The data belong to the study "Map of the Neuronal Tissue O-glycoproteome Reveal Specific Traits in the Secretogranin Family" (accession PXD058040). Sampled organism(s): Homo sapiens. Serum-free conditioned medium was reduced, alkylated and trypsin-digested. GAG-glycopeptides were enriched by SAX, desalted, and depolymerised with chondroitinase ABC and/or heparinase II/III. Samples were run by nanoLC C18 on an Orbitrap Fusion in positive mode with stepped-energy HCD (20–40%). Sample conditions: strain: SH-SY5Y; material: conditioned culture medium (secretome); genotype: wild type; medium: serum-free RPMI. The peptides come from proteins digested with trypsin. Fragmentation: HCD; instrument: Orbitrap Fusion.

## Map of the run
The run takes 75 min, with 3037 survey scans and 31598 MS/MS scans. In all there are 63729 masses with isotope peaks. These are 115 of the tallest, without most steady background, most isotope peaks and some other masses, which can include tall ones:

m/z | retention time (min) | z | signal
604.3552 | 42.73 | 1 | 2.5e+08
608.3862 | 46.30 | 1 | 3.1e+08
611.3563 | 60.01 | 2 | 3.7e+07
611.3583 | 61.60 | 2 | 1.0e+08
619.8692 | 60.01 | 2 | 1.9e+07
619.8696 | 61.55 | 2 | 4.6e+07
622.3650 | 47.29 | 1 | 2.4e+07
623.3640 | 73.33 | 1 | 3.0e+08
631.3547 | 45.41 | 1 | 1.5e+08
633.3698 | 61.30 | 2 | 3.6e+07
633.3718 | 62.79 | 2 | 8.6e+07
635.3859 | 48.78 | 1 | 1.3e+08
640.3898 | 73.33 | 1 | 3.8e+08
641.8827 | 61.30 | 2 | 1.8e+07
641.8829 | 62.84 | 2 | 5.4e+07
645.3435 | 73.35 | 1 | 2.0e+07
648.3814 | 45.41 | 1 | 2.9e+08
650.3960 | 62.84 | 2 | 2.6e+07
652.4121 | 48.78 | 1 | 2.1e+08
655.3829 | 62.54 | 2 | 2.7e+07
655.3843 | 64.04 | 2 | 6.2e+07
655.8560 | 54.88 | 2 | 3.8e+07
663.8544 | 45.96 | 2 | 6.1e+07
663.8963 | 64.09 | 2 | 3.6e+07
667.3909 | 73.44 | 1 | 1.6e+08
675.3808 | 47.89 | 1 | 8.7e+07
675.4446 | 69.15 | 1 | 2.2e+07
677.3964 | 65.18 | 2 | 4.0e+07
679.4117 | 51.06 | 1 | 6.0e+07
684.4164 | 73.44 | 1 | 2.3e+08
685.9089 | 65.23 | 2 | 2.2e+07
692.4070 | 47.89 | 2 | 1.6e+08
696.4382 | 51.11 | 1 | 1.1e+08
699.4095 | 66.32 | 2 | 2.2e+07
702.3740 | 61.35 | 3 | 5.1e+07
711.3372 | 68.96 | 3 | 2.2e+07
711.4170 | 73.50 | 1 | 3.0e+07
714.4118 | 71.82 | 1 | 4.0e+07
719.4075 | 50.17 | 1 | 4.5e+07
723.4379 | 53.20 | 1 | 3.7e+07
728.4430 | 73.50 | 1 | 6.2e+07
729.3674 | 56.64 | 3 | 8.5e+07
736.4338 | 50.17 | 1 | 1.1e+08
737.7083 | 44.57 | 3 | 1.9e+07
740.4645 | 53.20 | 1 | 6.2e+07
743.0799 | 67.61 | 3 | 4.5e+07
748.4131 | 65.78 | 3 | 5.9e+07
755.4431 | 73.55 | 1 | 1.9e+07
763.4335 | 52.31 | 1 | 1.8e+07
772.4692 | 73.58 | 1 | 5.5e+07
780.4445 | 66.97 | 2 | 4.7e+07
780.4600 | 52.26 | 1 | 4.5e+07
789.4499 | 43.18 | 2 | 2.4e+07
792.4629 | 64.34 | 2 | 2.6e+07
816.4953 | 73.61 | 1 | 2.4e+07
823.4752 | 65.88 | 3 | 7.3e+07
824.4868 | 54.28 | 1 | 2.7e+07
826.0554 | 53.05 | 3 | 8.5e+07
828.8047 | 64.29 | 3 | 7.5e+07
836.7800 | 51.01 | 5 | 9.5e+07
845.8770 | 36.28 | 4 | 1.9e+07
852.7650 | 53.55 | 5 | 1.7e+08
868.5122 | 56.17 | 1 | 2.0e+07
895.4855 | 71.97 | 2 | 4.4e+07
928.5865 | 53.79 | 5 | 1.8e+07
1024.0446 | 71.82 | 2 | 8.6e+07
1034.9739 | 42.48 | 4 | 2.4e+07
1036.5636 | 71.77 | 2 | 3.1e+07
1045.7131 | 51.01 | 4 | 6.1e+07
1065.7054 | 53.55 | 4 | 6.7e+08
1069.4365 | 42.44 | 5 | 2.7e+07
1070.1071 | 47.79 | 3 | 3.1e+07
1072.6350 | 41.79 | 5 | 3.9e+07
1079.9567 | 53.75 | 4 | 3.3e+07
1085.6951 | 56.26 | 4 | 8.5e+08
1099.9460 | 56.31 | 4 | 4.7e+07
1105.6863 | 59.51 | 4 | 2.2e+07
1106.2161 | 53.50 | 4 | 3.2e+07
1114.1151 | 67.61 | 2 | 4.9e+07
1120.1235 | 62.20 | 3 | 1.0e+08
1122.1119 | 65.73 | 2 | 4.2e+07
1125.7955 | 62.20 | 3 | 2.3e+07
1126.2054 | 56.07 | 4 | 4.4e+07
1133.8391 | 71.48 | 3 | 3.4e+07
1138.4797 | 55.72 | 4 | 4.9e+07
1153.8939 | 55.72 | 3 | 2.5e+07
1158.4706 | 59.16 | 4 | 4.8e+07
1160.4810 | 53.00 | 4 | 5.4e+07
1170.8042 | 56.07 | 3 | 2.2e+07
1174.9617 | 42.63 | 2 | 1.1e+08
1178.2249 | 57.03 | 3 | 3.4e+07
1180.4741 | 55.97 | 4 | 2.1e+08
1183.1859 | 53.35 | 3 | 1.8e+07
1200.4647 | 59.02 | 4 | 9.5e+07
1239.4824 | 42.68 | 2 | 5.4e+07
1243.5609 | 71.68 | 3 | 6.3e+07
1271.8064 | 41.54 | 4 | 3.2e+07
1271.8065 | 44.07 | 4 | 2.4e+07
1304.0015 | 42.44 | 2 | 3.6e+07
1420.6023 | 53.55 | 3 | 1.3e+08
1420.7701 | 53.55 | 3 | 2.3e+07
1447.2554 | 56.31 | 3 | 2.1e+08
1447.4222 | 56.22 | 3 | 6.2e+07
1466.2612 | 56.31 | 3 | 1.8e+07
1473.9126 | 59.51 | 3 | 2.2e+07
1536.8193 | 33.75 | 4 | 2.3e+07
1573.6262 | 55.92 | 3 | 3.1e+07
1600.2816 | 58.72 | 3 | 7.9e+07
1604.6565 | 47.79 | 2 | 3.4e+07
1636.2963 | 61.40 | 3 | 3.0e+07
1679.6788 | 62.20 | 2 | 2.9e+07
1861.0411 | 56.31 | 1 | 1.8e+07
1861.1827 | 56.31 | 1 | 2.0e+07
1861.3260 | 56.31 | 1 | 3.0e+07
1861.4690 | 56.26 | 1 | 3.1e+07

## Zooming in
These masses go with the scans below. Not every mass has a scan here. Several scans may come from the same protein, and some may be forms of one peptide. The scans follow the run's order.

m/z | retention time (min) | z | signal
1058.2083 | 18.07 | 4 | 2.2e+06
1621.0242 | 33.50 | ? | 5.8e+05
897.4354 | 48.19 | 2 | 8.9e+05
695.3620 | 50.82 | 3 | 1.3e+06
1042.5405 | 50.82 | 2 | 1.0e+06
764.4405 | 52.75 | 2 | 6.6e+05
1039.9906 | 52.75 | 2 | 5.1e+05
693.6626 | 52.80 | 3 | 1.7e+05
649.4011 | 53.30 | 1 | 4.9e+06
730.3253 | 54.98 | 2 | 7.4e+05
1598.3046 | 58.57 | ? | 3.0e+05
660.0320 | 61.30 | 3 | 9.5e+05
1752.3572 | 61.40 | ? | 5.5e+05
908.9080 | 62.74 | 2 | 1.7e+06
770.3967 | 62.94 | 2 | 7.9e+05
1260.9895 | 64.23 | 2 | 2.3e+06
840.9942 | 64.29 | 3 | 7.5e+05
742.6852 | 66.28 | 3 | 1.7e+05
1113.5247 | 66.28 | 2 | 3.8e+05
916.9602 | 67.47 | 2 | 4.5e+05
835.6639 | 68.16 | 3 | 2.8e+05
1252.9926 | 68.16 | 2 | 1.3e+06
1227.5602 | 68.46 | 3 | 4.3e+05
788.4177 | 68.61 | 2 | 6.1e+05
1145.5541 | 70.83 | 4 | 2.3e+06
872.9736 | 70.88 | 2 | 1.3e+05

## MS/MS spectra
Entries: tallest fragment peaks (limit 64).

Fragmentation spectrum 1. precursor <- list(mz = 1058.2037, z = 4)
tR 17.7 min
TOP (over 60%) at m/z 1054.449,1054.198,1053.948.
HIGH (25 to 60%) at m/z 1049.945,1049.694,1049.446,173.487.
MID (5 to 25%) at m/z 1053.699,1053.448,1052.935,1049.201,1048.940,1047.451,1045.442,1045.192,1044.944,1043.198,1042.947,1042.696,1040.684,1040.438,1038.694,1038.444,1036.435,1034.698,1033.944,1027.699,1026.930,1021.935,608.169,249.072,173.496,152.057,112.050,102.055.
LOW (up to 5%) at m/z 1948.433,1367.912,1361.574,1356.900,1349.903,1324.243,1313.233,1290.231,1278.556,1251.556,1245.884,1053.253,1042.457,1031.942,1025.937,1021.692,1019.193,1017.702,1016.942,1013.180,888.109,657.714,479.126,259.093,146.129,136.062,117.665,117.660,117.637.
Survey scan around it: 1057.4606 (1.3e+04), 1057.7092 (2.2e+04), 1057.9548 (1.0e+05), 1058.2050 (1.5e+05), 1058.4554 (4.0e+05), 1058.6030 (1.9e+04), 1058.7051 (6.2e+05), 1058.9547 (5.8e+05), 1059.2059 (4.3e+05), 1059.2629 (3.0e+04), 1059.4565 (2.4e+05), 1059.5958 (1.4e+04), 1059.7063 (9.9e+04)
Call: no peptide assigned

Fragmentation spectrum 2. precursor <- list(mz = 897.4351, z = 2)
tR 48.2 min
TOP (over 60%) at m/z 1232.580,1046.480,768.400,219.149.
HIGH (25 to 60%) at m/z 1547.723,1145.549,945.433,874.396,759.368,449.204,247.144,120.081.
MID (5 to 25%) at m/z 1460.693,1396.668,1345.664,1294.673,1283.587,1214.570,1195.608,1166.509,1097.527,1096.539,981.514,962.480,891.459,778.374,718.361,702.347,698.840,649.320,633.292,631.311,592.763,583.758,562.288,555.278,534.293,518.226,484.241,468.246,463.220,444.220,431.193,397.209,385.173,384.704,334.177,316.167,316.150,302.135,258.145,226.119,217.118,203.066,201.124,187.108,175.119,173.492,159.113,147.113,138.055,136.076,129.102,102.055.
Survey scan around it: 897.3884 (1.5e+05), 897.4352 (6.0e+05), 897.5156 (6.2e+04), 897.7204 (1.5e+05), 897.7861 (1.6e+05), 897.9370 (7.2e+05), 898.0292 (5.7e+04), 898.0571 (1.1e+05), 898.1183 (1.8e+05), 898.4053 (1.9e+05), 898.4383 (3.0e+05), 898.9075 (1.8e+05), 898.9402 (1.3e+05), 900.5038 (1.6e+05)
Call: FVSDLSVTADGFSASYK
Confidence: firm
From: Procollagen C-endopeptidase enhancer 1 (PCOLCE, Q15113)
Explained peaks:
- immonium F, 120.081
- y1-H2O, 129.102
- immonium Y, 136.076
- y1, 147.113
- int VS-CO, 159.113
- int VS, 187.108
- int LS, 201.124
- int SD, 203.066
- a2, 219.149
- b2, 247.144
- int VSD, 302.135
- int SDL, 316.150
- b3-H2O, 316.167
- b3, 334.177
- y3, 397.209
- b4-H2O, 431.193
- b4, 449.204
- y4, 468.246
- a5, 534.293
- y5, 555.278
- b5, 562.288
- b6-H2O, 631.311
- b6, 649.320
- y6, 702.347
- y7, 759.368
- y8, 874.396
- y9, 945.433
- y10, 1046.480
- y11, 1145.549
- y12-H2O, 1214.570
- y12, 1232.580
- y13, 1345.664
- y14, 1460.693
- y15, 1547.723

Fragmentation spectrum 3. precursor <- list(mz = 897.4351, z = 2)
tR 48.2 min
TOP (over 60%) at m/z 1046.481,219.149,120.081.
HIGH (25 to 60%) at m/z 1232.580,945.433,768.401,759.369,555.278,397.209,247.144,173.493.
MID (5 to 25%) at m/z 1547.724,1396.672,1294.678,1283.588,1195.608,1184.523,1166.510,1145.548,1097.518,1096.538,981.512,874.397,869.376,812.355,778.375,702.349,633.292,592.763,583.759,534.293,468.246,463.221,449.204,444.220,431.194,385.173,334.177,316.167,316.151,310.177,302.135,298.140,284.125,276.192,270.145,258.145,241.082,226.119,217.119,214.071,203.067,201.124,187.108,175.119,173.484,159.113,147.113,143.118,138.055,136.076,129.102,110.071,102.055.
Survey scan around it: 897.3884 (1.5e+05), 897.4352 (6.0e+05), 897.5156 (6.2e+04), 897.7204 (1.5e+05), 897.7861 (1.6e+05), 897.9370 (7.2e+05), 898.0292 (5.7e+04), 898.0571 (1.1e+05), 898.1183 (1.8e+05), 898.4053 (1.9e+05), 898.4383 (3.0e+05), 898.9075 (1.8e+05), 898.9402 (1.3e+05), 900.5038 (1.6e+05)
The same precursor as scan 2 and at about the same time. Recurring here: that scan's y6, y7, y8, y9, y10, y11, y12 and y15.
Call: FVSDLSVTADGFSASYK
Confidence: firm
From: Procollagen C-endopeptidase enhancer 1 (PCOLCE, Q15113)
Explained peaks:
- immonium F, 120.081
- y1-H2O, 129.102
- immonium Y, 136.076
- y1, 147.113
- int VS-CO, 159.113
- int VS, 187.108
- int LS, 201.124
- int SD, 203.067
- a2, 219.149
- b2, 247.144
- int VSD-H2O, 284.125
- int SDL-H2O, 298.140
- int VSD, 302.135
- y2, 310.177
- int SDL, 316.151
- b3-H2O, 316.167
- b3, 334.177
- y3, 397.209
- b4-H2O, 431.194
- b4, 449.204
- y4, 468.246
- y5, 555.278
- y6, 702.349
- y7, 759.369
- y8, 874.397
- y9, 945.433
- y10, 1046.481
- y11, 1145.548
- y12, 1232.580
- y15, 1547.724

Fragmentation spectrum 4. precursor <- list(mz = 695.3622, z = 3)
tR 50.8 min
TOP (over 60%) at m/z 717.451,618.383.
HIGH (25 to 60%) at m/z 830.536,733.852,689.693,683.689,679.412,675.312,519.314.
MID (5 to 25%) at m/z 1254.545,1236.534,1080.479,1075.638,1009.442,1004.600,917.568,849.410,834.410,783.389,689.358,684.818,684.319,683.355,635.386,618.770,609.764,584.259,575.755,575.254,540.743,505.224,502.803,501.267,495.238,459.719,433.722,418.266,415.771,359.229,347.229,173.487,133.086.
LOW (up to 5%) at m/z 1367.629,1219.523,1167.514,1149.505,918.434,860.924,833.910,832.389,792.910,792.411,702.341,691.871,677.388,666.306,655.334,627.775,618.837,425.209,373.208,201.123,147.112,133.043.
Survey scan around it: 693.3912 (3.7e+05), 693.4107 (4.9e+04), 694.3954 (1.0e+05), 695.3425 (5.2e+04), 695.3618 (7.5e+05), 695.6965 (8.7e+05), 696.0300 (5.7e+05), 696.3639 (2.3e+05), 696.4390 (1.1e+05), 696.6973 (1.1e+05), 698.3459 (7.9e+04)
Call: TGTLQSNFC(+57.02)ASSLVVTATVK
Confidence: firm
From: Procollagen C-endopeptidase enhancer 1 (PCOLCE, Q15113)
Explained peaks:
- immonium C(cam), 133.043
- y1, 147.112
- y4-NH3++, 201.123
- y3, 347.229
- y7++, 359.229
- b4, 373.208
- y8++, 415.771
- y4, 418.266
- b5, 501.267
- y10++, 502.803
- y5, 519.314
- y6, 618.383
- y13-NH3++, 683.355
- prec-H2O+++, 689.358
- prec-NH3+++, 689.693
- y13++, 691.871
- b7, 702.341
- y7, 717.451
- y15++, 792.411
- y15++ M+1, 792.910
- y8, 830.536
- b8-NH3, 832.389
- b8, 849.410
- y9, 917.568
- y10, 1004.600
- b9, 1009.442
- y11, 1075.638
- b10, 1080.479
- b11-H2O, 1149.505
- b11, 1167.514
- b12-H2O, 1236.534
- b12, 1254.545
- b13, 1367.629

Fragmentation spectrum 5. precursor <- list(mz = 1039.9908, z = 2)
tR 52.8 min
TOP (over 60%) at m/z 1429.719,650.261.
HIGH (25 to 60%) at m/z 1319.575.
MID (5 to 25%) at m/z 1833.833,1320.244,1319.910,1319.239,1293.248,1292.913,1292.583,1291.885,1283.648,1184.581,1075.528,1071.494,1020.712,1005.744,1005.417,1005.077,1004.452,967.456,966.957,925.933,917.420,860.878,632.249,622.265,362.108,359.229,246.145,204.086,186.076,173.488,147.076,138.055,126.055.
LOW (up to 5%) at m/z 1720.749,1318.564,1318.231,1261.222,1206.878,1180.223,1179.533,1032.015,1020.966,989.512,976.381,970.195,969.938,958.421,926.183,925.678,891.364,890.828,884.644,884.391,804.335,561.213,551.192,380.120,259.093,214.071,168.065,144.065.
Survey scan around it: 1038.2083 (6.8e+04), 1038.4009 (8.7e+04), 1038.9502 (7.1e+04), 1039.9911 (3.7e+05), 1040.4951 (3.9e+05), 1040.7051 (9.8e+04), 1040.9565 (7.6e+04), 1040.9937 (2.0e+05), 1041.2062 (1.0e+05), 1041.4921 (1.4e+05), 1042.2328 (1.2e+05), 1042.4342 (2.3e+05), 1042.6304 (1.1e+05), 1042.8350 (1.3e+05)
Call: FC(+57.02)GDAVPGSISSEGNELLVQ
Confidence: good
From: Procollagen C-endopeptidase enhancer 1 (PCOLCE, Q15113)
Explained peaks:
- y1, 147.076
- y2, 246.145
- y3, 359.229
- b5, 551.192
- a6, 622.265
- b6-H2O, 632.249
- b6, 650.261
- b8, 804.335
- b9, 891.364
- b10, 1004.452
- y10, 1075.528
- y14, 1429.719
- b17, 1720.749
- b18, 1833.833

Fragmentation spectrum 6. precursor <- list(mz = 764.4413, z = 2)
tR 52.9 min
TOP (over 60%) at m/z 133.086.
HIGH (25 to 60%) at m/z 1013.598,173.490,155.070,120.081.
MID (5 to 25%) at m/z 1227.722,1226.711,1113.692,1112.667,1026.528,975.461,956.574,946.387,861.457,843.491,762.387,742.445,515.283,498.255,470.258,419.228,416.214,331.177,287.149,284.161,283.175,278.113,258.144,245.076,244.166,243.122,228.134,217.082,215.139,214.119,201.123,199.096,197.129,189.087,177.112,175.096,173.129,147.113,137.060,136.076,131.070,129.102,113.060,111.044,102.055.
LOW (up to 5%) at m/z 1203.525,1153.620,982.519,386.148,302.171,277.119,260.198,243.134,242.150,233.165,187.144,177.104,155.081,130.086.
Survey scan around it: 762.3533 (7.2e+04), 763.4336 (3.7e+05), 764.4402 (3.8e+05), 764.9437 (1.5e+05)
Call: STINVGLTSIANLPK
Confidence: firm
From: Acidic leucine-rich nuclear phosphoprotein 32 family member A (ANP32A, P39687)
Explained peaks:
- y1-H2O, 129.102
- y1-NH3, 130.086
- y1, 147.113
- b2, 189.087
- y2, 244.166
- b3-H2O, 284.161
- b3, 302.171
- b4, 416.214
- b5-NH3, 498.255
- b5, 515.283
- y7, 742.445
- y8, 843.491
- y9, 956.574
- y10, 1013.598
- y11, 1112.667
- b12-H2O, 1153.620
- y12, 1226.711
- y12 M+1, 1227.722

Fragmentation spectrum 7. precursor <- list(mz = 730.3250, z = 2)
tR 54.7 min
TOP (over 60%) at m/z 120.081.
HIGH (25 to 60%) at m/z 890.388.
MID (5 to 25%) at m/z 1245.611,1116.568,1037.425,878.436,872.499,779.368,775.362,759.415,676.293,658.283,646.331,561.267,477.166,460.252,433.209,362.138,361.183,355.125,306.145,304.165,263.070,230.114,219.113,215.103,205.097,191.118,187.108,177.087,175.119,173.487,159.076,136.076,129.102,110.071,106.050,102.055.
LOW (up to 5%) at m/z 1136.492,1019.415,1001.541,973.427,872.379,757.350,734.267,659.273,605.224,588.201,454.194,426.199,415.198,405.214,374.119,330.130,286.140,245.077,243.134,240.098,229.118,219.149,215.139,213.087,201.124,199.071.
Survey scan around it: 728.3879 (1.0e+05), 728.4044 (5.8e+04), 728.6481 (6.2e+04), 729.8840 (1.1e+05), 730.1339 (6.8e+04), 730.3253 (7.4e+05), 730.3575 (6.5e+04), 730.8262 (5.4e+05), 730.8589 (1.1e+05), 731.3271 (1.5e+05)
Call: FGVEQDVDM(+15.99)VFAS
Confidence: firm
From: Pyruvate kinase PKM (PKM, P14618)
Explained peaks:
- immonium E, 102.055
- y1, 106.050
- immonium F, 120.081
- y2-H2O, 159.076
- y2, 177.087
- int DV-CO, 187.108
- int FA-CO, 191.118
- int VE-CO, 201.124
- b2, 205.097
- int DV, 215.103
- int FA, 219.113
- int VE, 229.118
- int DM(+15.99), 263.070
- int GVE, 286.140
- b3, 304.165
- y3-H2O, 306.145
- int DVD, 330.130
- int VDM(+15.99), 362.138
- y4-H2O, 405.214
- b4-H2O, 415.198
- b4, 433.209
- int DVDM(+15.99), 477.166
- b5, 561.267
- b6-H2O, 658.283
- b6-NH3, 659.273
- b6, 676.293
- b7-H2O, 757.350
- b7, 775.362
- b8-H2O, 872.379
- b8, 890.388
- b9-CH4SO, 973.427
- b9-H2O, 1019.415
- b9, 1037.425
- b10, 1136.492

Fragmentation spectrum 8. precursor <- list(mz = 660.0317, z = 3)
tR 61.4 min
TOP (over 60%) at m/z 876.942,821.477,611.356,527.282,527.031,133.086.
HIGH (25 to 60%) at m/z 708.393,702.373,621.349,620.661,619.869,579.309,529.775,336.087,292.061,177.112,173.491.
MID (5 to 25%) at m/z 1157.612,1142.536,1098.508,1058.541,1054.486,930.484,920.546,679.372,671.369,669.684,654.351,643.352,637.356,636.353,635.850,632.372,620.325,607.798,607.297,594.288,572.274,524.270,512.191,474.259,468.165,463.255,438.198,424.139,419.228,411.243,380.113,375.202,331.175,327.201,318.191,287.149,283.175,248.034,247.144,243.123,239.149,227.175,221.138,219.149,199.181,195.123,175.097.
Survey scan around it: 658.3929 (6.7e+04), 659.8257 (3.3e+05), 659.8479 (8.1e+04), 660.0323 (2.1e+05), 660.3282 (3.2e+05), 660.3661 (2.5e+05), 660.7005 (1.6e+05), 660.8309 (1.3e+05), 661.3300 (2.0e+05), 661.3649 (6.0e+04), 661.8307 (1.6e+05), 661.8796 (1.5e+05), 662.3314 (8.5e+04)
Call: WHIIAPPDQVIALTFEK
Confidence: good
From: Procollagen C-endopeptidase enhancer 1 (PCOLCE, Q15113)
Explained peaks:
- y7++, 411.243
- int PPDQ, 438.198
- y4, 524.270
- b9++, 529.775
- b10++, 579.309
- y5-NH3, 620.325
- b5, 621.349
- b11++, 635.850
- b11++ M+1, 636.353
- y5, 637.356
- prec-NH3+++, 654.351
- b12++, 671.369
- y12++, 679.372
- y6, 708.393
- y7, 821.477
- y8, 920.546
- b8, 930.484
- b9, 1058.541
- b10, 1157.612

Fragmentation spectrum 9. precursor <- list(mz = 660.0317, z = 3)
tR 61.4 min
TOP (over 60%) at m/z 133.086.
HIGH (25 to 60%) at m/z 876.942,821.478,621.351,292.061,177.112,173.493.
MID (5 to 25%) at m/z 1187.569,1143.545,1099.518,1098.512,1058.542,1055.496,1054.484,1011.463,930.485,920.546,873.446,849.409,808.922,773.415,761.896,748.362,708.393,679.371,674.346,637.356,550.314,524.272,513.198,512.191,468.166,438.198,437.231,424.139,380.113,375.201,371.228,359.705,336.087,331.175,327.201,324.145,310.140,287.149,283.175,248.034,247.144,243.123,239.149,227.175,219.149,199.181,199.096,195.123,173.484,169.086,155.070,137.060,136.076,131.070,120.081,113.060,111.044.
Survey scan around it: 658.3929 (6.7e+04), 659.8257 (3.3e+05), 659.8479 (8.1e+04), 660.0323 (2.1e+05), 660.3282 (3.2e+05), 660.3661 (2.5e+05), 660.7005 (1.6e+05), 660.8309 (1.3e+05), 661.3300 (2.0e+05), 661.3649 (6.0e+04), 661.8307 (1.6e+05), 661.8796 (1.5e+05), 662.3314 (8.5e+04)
The same precursor as scan 8 and at about the same time. Recurring here: that scan's b8, b9, y4, y5, y6, y7, y8 and y12++.
Call: WHIIAPPDQVIALTFEK
Confidence: firm
From: Procollagen C-endopeptidase enhancer 1 (PCOLCE, Q15113)
Explained peaks:
- immonium F, 120.081
- int PPD, 310.140
- b2, 324.145
- b6++, 359.705
- b3, 437.231
- int PPDQ, 438.198
- y4, 524.272
- b4, 550.314
- b5, 621.351
- y5, 637.356
- y12++, 679.371
- y6, 708.393
- y7, 821.478
- y8, 920.546
- b8, 930.485
- b9, 1058.542

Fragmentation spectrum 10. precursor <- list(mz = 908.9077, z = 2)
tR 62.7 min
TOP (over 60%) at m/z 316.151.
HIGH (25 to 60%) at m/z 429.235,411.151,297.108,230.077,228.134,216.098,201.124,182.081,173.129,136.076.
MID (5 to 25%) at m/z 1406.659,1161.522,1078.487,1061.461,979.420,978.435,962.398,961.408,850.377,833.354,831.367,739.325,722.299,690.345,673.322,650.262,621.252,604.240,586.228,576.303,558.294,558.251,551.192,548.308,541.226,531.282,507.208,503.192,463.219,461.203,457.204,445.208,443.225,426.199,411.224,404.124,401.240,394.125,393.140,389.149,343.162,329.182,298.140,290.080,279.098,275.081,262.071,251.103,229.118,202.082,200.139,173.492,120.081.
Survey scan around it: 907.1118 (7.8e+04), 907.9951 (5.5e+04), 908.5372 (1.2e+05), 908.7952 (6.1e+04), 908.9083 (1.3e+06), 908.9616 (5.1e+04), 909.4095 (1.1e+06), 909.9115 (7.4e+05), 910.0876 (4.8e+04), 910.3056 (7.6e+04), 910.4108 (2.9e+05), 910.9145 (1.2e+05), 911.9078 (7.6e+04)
Call: SLDLFNC(+57.02)EVTNLNDY
Confidence: firm
From: Acidic leucine-rich nuclear phosphoprotein 32 family member A (ANP32A, P39687) (or a close relative)
Explained peaks:
- immonium F, 120.081
- immonium Y, 136.076
- a2, 173.129
- y1, 182.081
- int NL-CO, 200.139
- b2, 201.124
- int ND-CO, 202.082
- int TN, 216.098
- int NL, 228.134
- int LD, 229.118
- int ND, 230.077
- int NC(+57.02), 275.081
- y2-H2O, 279.098
- int C(+57.02)E, 290.080
- y2, 297.108
- b3-H2O, 298.140
- b3, 316.151
- int TNL, 329.182
- int LND, 343.162
- int C(+57.02)EV, 389.149
- y3-H2O, 393.140
- y3-NH3, 394.125
- a4, 401.240
- int NC(+57.02)E, 404.124
- y3, 411.151
- b4-H2O, 411.224
- b4, 429.235
- int TNLN, 443.225
- int NLND, 457.204
- int NC(+57.02)EV, 503.192
- y4-NH3, 507.208
- a5, 548.308
- int FNC(+57.02)E, 551.192
- b5-H2O, 558.294
- b5, 576.303
- y5-NH3, 621.252
- b6-NH3, 673.322
- b6, 690.345
- y6-NH3, 722.299
- y6, 739.325
- b7-NH3, 833.354
- b7, 850.377
- b8-H2O, 961.408
- b8-NH3, 962.398
- b8, 979.420
- b9-NH3, 1061.461
- b9, 1078.487
- b10-H2O, 1161.522
- b12, 1406.659

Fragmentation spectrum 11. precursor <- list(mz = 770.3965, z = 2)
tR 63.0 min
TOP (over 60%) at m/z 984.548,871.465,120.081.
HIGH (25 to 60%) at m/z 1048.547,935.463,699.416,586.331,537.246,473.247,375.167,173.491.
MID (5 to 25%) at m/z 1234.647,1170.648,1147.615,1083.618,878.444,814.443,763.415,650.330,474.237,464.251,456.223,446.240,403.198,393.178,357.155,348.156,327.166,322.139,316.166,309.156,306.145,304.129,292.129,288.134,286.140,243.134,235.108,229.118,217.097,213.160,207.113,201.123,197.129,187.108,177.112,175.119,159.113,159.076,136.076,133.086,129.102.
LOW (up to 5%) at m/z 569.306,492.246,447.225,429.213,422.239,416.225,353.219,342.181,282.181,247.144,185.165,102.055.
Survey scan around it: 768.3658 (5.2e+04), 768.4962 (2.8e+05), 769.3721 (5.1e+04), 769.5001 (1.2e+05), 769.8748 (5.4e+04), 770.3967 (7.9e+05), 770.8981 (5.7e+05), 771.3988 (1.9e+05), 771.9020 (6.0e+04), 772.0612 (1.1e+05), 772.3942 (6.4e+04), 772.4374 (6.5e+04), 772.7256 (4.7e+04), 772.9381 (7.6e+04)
Call: ASFSVLGDILGSAM(+15.99)R
Confidence: firm
From: Alpha-2-macroglobulin (A2M, Q7SIH1, Bos taurus), a common contaminant
Explained peaks:
- immonium F, 120.081
- b2, 159.076
- y1, 175.119
- int LGD, 286.140
- b3-H2O, 288.134
- int SFS-H2O, 304.129
- b3, 306.145
- int SFS, 322.139
- b4-H2O, 375.167
- b4, 393.178
- y4-CH4SO, 416.225
- a5, 464.251
- y5-CH4SO, 473.247
- b5-H2O, 474.237
- b5, 492.246
- y5, 537.246
- y6-CH4SO, 586.331
- y6, 650.330
- y7-CH4SO, 699.416
- y7, 763.415
- y8-CH4SO, 814.443
- y9-CH4SO, 871.465
- y8, 878.444
- y9, 935.463
- y10-CH4SO, 984.548
- y10, 1048.547
- y11-CH4SO, 1083.618
- y12-CH4SO, 1170.648
- y12, 1234.647

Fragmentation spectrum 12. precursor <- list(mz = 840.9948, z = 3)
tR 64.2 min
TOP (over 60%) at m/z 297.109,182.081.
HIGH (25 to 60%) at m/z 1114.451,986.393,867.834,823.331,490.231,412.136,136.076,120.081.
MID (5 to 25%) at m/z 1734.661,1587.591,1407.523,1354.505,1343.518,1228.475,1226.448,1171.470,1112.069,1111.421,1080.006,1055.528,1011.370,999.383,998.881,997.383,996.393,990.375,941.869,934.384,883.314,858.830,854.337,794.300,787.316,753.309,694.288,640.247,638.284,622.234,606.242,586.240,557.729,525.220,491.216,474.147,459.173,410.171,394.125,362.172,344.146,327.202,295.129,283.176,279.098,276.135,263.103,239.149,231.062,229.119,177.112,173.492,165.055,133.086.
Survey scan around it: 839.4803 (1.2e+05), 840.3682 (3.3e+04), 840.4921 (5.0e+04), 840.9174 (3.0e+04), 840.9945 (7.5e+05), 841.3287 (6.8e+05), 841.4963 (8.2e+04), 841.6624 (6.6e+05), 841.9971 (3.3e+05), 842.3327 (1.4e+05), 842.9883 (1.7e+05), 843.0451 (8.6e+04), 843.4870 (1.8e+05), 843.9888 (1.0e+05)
Call: VDFQGM(+15.99)EYQGGDDEFFDLDDY
Confidence: firm
From: Eukaryotic peptide chain release factor subunit 1 (ETF1, P62495)
Explained peaks:
- immonium F, 120.081
- immonium Y, 136.076
- y1, 182.081
- int DL, 229.119
- int DD, 231.062
- int DF, 263.103
- int FQ, 276.135
- y2-H2O, 279.098
- y2, 297.109
- int DLD, 344.146
- b3, 362.172
- y3-H2O, 394.125
- int FFD, 410.171
- y3, 412.136
- int DLDD, 459.173
- b4, 490.231
- int FDLD, 491.216
- y4, 525.220
- y5-H2O, 622.234
- y5, 640.247
- b6, 694.288
- y6, 787.316
- b7, 823.331
- y7, 934.384
- b8, 986.393
- b9, 1114.451
- b10, 1171.470
- b12, 1343.518
- y12, 1407.523
- b14, 1587.591
- b15, 1734.661

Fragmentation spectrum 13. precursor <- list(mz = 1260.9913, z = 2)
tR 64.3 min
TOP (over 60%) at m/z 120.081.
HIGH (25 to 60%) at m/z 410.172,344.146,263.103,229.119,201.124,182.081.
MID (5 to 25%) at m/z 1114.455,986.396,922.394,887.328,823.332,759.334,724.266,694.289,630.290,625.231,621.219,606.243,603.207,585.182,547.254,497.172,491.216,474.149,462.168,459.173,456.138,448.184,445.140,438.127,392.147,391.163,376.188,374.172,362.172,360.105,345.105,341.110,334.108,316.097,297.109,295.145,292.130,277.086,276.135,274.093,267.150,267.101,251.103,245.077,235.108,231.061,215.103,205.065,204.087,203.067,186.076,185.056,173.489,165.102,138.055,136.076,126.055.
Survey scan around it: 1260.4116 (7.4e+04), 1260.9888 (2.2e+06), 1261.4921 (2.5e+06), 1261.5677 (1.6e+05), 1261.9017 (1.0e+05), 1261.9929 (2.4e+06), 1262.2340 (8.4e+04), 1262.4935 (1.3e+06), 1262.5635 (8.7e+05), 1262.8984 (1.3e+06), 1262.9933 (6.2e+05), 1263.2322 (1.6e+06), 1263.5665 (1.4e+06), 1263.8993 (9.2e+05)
The same neutral mass as scan 12, at another charge and at about the same time. The peaks in common include that scan's b3, b6, b7, b8, b9, y1 and y2.
Call: VDFQGM(+15.99)EYQGGDDEFFDLDDY
Confidence: good
From: Eukaryotic peptide chain release factor subunit 1 (ETF1, P62495)
Explained peaks:
- immonium F, 120.081
- immonium Y, 136.076
- y1, 182.081
- b2, 215.103
- y2, 297.109
- int GM(+15.99)E-H2O, 316.097
- int GM(+15.99)E, 334.108
- int DLD, 344.146
- int GGDD, 345.105
- int DDE, 360.105
- b3, 362.172
- int FDL, 376.188
- int DFQ, 391.163
- int DEF, 392.147
- int FFD, 410.172
- int DFQG, 448.184
- int DLDD, 459.173
- int QGM(+15.99)E, 462.168
- int FDLD, 491.216
- int GM(+15.99)EY, 497.172
- b5, 547.254
- b6-CH4SO, 630.290
- b6, 694.289
- b7-CH4SO, 759.334
- b7, 823.332
- b8-CH4SO, 922.394
- b8, 986.396
- b9, 1114.455

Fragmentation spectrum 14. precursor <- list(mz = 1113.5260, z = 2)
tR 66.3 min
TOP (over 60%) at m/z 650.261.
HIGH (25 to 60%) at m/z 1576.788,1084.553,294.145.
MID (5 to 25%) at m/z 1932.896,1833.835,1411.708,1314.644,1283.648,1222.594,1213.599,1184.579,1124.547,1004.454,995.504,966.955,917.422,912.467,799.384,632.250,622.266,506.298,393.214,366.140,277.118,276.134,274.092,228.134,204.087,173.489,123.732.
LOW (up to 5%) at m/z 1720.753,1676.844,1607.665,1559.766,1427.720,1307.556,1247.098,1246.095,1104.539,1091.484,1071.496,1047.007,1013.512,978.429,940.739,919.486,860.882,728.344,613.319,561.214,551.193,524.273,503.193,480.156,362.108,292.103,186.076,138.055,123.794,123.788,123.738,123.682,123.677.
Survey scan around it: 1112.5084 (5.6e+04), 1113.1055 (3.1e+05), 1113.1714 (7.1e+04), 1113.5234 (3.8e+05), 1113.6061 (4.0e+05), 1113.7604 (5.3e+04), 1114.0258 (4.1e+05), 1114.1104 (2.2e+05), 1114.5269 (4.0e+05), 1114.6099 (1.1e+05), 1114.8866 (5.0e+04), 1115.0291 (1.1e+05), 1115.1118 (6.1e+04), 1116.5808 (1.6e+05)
Against scan 5, the neutral mass is about 147.07 Da heavier. Shared peaks include that scan's b5, b6, b10, b17 and b18. Shifted by that mass: that scan's y1 to 294.145 (y2 here), y2 to 393.214 (y3 here), y3 to 506.298 (y4 here), y10 to 1222.594 (y11 here), y14 to 1576.788 (y15 here).
Call: FC(+57.02)GDAVPGSISSEGNELLVQF
Confidence: firm
From: Procollagen C-endopeptidase enhancer 1 (PCOLCE, Q15113)
Explained peaks:
- int VQ, 228.134
- y2-H2O, 276.134
- y2-NH3, 277.118
- y2, 294.145
- y3, 393.214
- b4, 480.156
- y4, 506.298
- b5, 551.193
- a6, 622.266
- b6-H2O, 632.250
- b6, 650.261
- y8, 919.486
- b10, 1004.454
- b11, 1091.484
- y11, 1222.594
- b13, 1307.556
- y15-NH3, 1559.766
- y15, 1576.788
- b16, 1607.665
- b17, 1720.753
- b18, 1833.835
- b19, 1932.896

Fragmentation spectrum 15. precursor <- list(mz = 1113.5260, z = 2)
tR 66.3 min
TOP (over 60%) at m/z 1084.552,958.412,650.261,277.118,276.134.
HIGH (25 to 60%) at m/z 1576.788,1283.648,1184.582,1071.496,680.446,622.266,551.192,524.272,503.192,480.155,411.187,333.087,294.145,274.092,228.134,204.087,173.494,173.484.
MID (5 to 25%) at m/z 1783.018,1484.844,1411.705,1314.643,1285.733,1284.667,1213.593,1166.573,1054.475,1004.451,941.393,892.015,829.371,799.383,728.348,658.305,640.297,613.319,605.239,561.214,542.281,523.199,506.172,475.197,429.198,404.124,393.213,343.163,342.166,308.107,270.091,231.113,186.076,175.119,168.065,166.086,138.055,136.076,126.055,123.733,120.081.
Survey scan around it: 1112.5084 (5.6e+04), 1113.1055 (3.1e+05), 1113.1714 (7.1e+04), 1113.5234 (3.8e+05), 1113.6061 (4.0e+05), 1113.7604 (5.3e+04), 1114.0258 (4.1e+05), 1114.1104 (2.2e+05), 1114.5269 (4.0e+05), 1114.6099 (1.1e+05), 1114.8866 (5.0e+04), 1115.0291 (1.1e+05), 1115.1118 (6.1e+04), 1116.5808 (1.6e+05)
The same precursor as scan 14 and at about the same time. The peaks in common include scan 14's b4, b5, b6, b10, y2, y3 and y15.
Call: FC(+57.02)GDAVPGSISSEGNELLVQF
Confidence: good
From: Procollagen C-endopeptidase enhancer 1 (PCOLCE, Q15113)
Explained peaks:
- immonium F, 120.081
- y1, 166.086
- y2-H2O, 276.134
- y2-NH3, 277.118
- y2, 294.145
- b2, 308.107
- int C(+57.02)GD, 333.087
- int GDAV, 343.163
- y3, 393.213
- int C(+57.02)GDA, 404.124
- b4, 480.155
- a5, 523.199
- b5, 551.192
- a6, 622.266
- b6, 650.261
- b10, 1004.451
- y15, 1576.788

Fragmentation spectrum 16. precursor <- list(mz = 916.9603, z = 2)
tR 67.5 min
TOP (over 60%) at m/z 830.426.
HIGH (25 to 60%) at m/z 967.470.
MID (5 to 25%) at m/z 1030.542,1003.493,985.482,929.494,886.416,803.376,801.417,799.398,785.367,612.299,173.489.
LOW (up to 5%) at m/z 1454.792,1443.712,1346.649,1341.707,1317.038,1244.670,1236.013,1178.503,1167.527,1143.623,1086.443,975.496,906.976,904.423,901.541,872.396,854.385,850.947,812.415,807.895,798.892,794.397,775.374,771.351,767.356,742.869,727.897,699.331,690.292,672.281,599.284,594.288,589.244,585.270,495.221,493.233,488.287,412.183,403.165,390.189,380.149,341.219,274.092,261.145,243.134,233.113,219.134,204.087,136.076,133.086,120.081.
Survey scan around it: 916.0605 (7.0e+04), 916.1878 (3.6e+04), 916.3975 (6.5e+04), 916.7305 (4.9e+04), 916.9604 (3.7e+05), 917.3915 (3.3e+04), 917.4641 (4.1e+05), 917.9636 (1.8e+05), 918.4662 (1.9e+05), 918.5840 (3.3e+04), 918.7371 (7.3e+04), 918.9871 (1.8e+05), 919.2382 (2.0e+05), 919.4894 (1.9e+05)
Call: EC(+57.02)IWTITVPEGQTVSL
Confidence: good
From: Procollagen C-endopeptidase enhancer 1 (PCOLCE, Q15113)
Explained peaks:
- y2, 219.134
- b3, 403.165
- int PEGQ, 412.183
- b4, 589.244
- int PEGQTV, 612.299
- b5-H2O, 672.281
- b5, 690.292
- b6-H2O, 785.367
- b6, 803.376
- y8-H2O, 812.415
- y8, 830.426
- b7-H2O, 886.416
- b7, 904.423
- y9, 929.494
- a8, 975.496
- b8-H2O, 985.482
- b8, 1003.493
- y10, 1030.542
- y11, 1143.623
- y12, 1244.670

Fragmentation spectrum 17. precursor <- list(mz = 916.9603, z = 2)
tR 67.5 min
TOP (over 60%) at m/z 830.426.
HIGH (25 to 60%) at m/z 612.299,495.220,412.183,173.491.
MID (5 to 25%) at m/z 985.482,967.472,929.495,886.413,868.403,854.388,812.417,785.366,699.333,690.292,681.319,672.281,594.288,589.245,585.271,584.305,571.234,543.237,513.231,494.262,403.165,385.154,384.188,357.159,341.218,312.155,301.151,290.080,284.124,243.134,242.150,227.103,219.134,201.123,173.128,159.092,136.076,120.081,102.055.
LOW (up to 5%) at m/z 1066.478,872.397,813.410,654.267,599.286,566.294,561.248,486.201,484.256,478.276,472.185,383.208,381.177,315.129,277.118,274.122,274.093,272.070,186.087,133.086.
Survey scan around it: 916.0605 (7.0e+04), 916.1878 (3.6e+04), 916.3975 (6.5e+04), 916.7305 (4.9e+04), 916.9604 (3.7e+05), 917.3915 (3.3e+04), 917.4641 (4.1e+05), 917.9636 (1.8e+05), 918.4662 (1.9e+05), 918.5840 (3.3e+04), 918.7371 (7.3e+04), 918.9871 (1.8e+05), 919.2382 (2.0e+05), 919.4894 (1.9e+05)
The same precursor as scan 16 and at about the same time. Recurring here: scan 16's b3, b4, b5, y2, y8 and y9.
Call: EC(+57.02)IWTITVPEGQTVSL
Confidence: good
From: Procollagen C-endopeptidase enhancer 1 (PCOLCE, Q15113)
Explained peaks:
- a1, 102.055
- immonium W, 159.092
- y2-H2O, 201.123
- y2, 219.134
- b2-H2O, 272.070
- int PEG, 284.124
- b2, 290.080
- int EGQ, 315.129
- b3-H2O, 385.154
- b3, 403.165
- int PEGQ, 412.183
- int PEGQT, 513.231
- a4, 561.248
- b4-H2O, 571.234
- b4, 589.245
- int PEGQTV, 612.299
- b5-H2O, 672.281
- b5, 690.292
- b6-H2O, 785.366
- y8-H2O, 812.417
- y8, 830.426
- b7-H2O, 886.413
- y9, 929.495
- b8-H2O, 985.482

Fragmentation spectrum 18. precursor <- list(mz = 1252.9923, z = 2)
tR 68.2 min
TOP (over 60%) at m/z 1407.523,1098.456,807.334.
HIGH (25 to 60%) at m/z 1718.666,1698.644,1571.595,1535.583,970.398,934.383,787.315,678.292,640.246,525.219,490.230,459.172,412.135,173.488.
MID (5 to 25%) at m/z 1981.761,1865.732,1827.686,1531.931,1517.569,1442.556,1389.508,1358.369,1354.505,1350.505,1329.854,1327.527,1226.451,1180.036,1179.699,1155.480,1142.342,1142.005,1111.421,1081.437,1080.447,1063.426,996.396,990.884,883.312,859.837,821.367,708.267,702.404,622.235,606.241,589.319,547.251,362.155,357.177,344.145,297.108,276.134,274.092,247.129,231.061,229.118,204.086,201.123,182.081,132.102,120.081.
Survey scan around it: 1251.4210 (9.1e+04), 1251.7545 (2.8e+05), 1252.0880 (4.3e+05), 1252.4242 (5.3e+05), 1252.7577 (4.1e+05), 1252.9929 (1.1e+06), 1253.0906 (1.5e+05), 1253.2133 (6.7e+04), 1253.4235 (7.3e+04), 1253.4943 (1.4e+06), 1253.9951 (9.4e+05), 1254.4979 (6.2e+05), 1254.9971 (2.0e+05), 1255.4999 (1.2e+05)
Compared with scan 12, this peptide measures about 15.99 Da lighter. The peaks in common include scan 12's y1, y2, y3, y4, y5, y6, y7 and y12. Shifted by that mass: scan 12's b6 to 678.292, b7 to 807.334, b8 to 970.398, b9 to 1098.456, b10 to 1155.480.
Call: VDFQGMEYQGGDDEFFDLDDY
Confidence: firm
From: Eukaryotic peptide chain release factor subunit 1 (ETF1, P62495)
Explained peaks:
- immonium F, 120.081
- y1, 182.081
- int DL-CO, 201.123
- int DL, 229.118
- int DD, 231.061
- int FQ, 276.134
- y2, 297.108
- int DLD, 344.145
- y3, 412.135
- int DLDD, 459.172
- b4, 490.230
- y4, 525.219
- b5, 547.251
- y5-H2O, 622.235
- y5, 640.246
- b6, 678.292
- y6, 787.315
- b7, 807.334
- y7, 934.383
- b8, 970.398
- y8, 1063.426
- b9-H2O, 1080.447
- b9-NH3, 1081.437
- b9, 1098.456
- b10, 1155.480
- b12, 1327.527
- y11, 1350.505
- y12-H2O, 1389.508
- y12, 1407.523
- b13, 1442.556
- y13-H2O, 1517.569
- y13, 1535.583
- b14, 1571.595
- y14, 1698.644
- b15, 1718.666
- y15, 1827.686
- b16, 1865.732

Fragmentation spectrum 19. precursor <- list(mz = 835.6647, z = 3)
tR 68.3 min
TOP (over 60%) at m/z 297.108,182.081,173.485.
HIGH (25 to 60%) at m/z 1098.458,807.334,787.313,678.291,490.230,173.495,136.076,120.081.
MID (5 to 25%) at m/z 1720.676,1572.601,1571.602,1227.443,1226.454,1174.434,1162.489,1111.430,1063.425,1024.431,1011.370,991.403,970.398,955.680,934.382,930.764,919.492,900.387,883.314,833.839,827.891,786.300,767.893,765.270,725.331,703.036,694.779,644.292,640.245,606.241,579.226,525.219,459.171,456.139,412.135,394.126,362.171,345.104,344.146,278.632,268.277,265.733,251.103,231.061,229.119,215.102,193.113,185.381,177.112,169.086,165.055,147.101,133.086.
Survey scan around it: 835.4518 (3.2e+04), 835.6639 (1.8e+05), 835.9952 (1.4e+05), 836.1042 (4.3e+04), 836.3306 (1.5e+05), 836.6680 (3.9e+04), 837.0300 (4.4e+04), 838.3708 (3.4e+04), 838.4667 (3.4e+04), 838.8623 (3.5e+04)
The same neutral mass as scan 18, at another charge and at about the same time. The peaks in common include that scan's y1, y2, y3, y4, y5, y6, y7 and y8.
Call: VDFQGMEYQGGDDEFFDLDDY
Confidence: firm
From: Eukaryotic peptide chain release factor subunit 1 (ETF1, P62495)
Explained peaks:
- immonium F, 120.081
- immonium Y, 136.076
- y1, 182.081
- b2, 215.102
- int DL, 229.119
- int DD, 231.061
- y2, 297.108
- int DLD, 344.146
- int GGDD, 345.104
- b3, 362.171
- y3-H2O, 394.126
- y3, 412.135
- int DLDD, 459.171
- b4, 490.230
- y4, 525.219
- y5, 640.245
- b6, 678.291
- y6, 787.313
- b7, 807.334
- y7, 934.382
- b8, 970.398
- y8, 1063.425
- b9, 1098.458
- b14, 1571.602
- b14 M+1, 1572.601

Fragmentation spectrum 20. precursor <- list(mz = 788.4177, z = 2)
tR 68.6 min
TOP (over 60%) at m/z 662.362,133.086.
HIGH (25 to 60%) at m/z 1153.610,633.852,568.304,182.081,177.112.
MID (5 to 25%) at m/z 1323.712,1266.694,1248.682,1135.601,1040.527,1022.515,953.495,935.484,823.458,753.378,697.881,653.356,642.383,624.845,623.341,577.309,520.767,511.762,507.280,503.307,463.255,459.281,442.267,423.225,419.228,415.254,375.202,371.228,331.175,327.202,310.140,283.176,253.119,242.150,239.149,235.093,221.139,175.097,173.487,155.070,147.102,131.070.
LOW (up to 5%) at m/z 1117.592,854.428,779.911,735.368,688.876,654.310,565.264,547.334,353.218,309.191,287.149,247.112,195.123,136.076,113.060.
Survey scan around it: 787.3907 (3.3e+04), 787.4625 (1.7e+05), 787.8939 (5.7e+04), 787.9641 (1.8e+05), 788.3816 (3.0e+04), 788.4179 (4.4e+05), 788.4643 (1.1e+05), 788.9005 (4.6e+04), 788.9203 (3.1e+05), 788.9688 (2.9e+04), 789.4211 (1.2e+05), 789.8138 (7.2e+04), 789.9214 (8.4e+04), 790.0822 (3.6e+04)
Call: EPGEGLAVTVSLIGAY
Confidence: good
From: Procollagen C-endopeptidase enhancer 1 (PCOLCE, Q15113)
Explained peaks:
- immonium Y, 136.076
- y1, 182.081
- int GLA, 242.150
- y2, 253.119
- y3, 310.140
- int AVTV, 371.228
- y4, 423.225
- b6-H2O, 565.264
- y6, 623.341
- b7, 654.310
- b8-H2O, 735.368
- b8, 753.378
- prec-NH3++, 779.911
- y8, 823.458
- b9, 854.428
- b10-H2O, 935.484
- b10, 953.495
- b11-H2O, 1022.515
- b11, 1040.527
- b12-H2O, 1135.601
- b12, 1153.610
- b13-H2O, 1248.682
- b13, 1266.694
- b14, 1323.712

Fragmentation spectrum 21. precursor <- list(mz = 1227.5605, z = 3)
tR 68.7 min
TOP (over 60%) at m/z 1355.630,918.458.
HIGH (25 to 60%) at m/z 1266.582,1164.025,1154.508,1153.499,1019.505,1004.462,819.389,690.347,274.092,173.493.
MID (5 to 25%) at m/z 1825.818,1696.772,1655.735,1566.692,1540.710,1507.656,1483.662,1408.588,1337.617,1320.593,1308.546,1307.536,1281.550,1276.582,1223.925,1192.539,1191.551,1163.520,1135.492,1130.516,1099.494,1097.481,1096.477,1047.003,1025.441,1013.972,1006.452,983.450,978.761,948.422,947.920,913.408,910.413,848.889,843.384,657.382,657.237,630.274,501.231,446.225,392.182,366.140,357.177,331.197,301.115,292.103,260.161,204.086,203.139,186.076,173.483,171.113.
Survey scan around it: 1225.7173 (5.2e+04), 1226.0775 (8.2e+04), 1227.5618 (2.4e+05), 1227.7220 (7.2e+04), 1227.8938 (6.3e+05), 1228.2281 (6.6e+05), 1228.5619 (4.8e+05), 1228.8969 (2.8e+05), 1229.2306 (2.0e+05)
Call: IYEGQVEVTGDEYNVESIDGQPGAFTC(+57.02)YLDAGLA
Confidence: firm
From: Large ribosomal subunit protein uL18 (RPL5, P46777)
Explained peaks:
- y2, 203.139
- y3, 260.161
- int DGQ, 301.115
- y4, 331.197
- int QVE, 357.177
- int YLD, 392.182
- y5, 446.225
- b6, 690.347
- b7, 819.389
- b8, 918.458
- y9, 983.450
- b9, 1019.505
- y10, 1130.516
- b11, 1191.551
- b12, 1320.593
- y13-H2O, 1337.617
- y13, 1355.630
- b13, 1483.662
- y15, 1540.710
- y16, 1655.735
- b15, 1696.772
- b16, 1825.818

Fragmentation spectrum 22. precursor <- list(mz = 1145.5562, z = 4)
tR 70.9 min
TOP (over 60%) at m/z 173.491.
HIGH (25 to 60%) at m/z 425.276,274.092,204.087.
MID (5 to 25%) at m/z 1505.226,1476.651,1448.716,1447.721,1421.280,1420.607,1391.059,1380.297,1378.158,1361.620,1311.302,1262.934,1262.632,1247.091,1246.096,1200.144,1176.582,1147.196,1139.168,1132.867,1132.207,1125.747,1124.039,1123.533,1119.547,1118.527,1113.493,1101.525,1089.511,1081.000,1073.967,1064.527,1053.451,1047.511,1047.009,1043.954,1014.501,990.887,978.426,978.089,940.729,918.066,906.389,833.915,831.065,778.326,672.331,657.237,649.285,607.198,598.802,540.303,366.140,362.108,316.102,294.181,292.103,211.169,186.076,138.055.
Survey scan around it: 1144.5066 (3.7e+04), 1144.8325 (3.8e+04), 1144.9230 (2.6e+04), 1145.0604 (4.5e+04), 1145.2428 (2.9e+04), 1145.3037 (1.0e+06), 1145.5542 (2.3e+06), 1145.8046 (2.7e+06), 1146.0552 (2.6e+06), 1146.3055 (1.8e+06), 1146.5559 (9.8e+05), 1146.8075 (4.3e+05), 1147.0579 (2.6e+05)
Call: none found

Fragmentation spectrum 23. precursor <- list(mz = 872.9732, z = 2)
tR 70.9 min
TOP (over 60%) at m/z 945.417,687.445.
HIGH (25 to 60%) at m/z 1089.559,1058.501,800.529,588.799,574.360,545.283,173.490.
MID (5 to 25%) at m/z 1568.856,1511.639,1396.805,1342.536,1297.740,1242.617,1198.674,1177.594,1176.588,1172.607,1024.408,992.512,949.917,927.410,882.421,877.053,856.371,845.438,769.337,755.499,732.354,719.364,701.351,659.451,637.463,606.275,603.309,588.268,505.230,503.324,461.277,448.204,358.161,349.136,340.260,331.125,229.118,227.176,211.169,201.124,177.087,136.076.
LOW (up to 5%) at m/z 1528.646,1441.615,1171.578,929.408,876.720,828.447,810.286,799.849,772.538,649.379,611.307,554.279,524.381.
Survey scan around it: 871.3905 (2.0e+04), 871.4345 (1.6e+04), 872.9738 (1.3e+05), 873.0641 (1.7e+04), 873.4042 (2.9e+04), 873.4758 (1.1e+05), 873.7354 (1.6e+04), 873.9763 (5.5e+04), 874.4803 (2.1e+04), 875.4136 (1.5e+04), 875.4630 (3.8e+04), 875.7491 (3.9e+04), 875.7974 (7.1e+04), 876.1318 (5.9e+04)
Call: LLIYAILPDGEVVGDSA
Confidence: firm
From: Alpha-2-macroglobulin (A2M, Q7SIH1, Bos taurus), a common contaminant
Explained peaks:
- immonium Y, 136.076
- y2, 177.087
- int EV-CO, 201.124
- b2, 227.176
- int EV, 229.118
- y4-H2O, 331.125
- b3, 340.260
- y4, 349.136
- y5, 448.204
- int LIYA, 461.277
- b4, 503.324
- b5, 574.360
- a6, 659.451
- b6, 687.445
- a7, 772.538
- b7, 800.529
- y10-H2O, 927.410
- y10, 945.417
- y11, 1058.501
- y12, 1171.578
- b11, 1198.674
- y13, 1242.617
- b12, 1297.740
- b13, 1396.805
- b15, 1568.856

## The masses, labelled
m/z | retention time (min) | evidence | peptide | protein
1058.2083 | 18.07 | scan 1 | unknown | -
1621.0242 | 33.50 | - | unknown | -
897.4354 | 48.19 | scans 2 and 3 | FVSDLSVTADGFSASYK | PCOLCE
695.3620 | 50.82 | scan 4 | TGTLQSNFC(+57.02)ASSLVVTATVK | PCOLCE
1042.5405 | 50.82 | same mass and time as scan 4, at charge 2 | TGTLQSNFC(+57.02)ASSLVVTATVK | PCOLCE
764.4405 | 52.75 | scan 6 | STINVGLTSIANLPK | ANP32A
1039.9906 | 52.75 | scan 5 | FC(+57.02)GDAVPGSISSEGNELLVQ | PCOLCE
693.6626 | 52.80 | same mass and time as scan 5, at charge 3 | FC(+57.02)GDAVPGSISSEGNELLVQ | PCOLCE
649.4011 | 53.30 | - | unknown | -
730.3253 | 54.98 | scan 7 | FGVEQDVDM(+15.99)VFAS | PKM
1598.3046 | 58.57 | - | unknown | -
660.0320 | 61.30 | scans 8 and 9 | WHIIAPPDQVIALTFEK | PCOLCE
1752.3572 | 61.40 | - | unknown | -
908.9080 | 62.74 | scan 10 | SLDLFNC(+57.02)EVTNLNDY | ANP32A (or a close relative)
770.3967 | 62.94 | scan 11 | ASFSVLGDILGSAM(+15.99)R | A2M of Bos taurus, a contaminant
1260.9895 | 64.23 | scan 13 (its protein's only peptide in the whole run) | VDFQGM(+15.99)EYQGGDDEFFDLDDY | ETF1 (rests on one peptide)
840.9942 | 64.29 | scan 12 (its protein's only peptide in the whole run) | VDFQGM(+15.99)EYQGGDDEFFDLDDY | ETF1 (rests on one peptide)
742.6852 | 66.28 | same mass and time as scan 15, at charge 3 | FC(+57.02)GDAVPGSISSEGNELLVQF | PCOLCE
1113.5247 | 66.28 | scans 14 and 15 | FC(+57.02)GDAVPGSISSEGNELLVQF | PCOLCE
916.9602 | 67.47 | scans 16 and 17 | EC(+57.02)IWTITVPEGQTVSL | PCOLCE
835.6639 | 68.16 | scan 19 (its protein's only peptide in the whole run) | VDFQGMEYQGGDDEFFDLDDY | ETF1 (rests on one peptide)
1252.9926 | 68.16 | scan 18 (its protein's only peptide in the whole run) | VDFQGMEYQGGDDEFFDLDDY | ETF1 (rests on one peptide)
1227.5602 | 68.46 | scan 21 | IYEGQVEVTGDEYNVESIDGQPGAFTC(+57.02)YLDAGLA | RPL5
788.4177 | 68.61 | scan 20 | EPGEGLAVTVSLIGAY | PCOLCE
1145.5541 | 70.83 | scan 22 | unknown | -
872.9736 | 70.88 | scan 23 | LLIYAILPDGEVVGDSA | A2M of Bos taurus, a contaminant

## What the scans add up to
- Scans 2, 3, 4, 5, 8, 9, 14, 15, 16, 17 and 20: 7 peptides of Procollagen C-endopeptidase enhancer 1 (PCOLCE, Q15113). These scans cover residues 62-77, 188-204, 235-271, 325-344 and 349-364 of its 449 residues.
- Scans 6 and 10: 2 peptides of Acidic leucine-rich nuclear phosphoprotein 32 family member A (ANP32A, P39687). These scans cover residues 48-62 and 117-131 of its 249 residues. 1 of the peptides could also come from a close relative.
- Scans 11 and 23: 2 peptides of Alpha-2-macroglobulin (A2M, Q7SIH1, Bos taurus), a common contaminant. These scans cover residues 540-556 and 983-997 of its 1510 residues.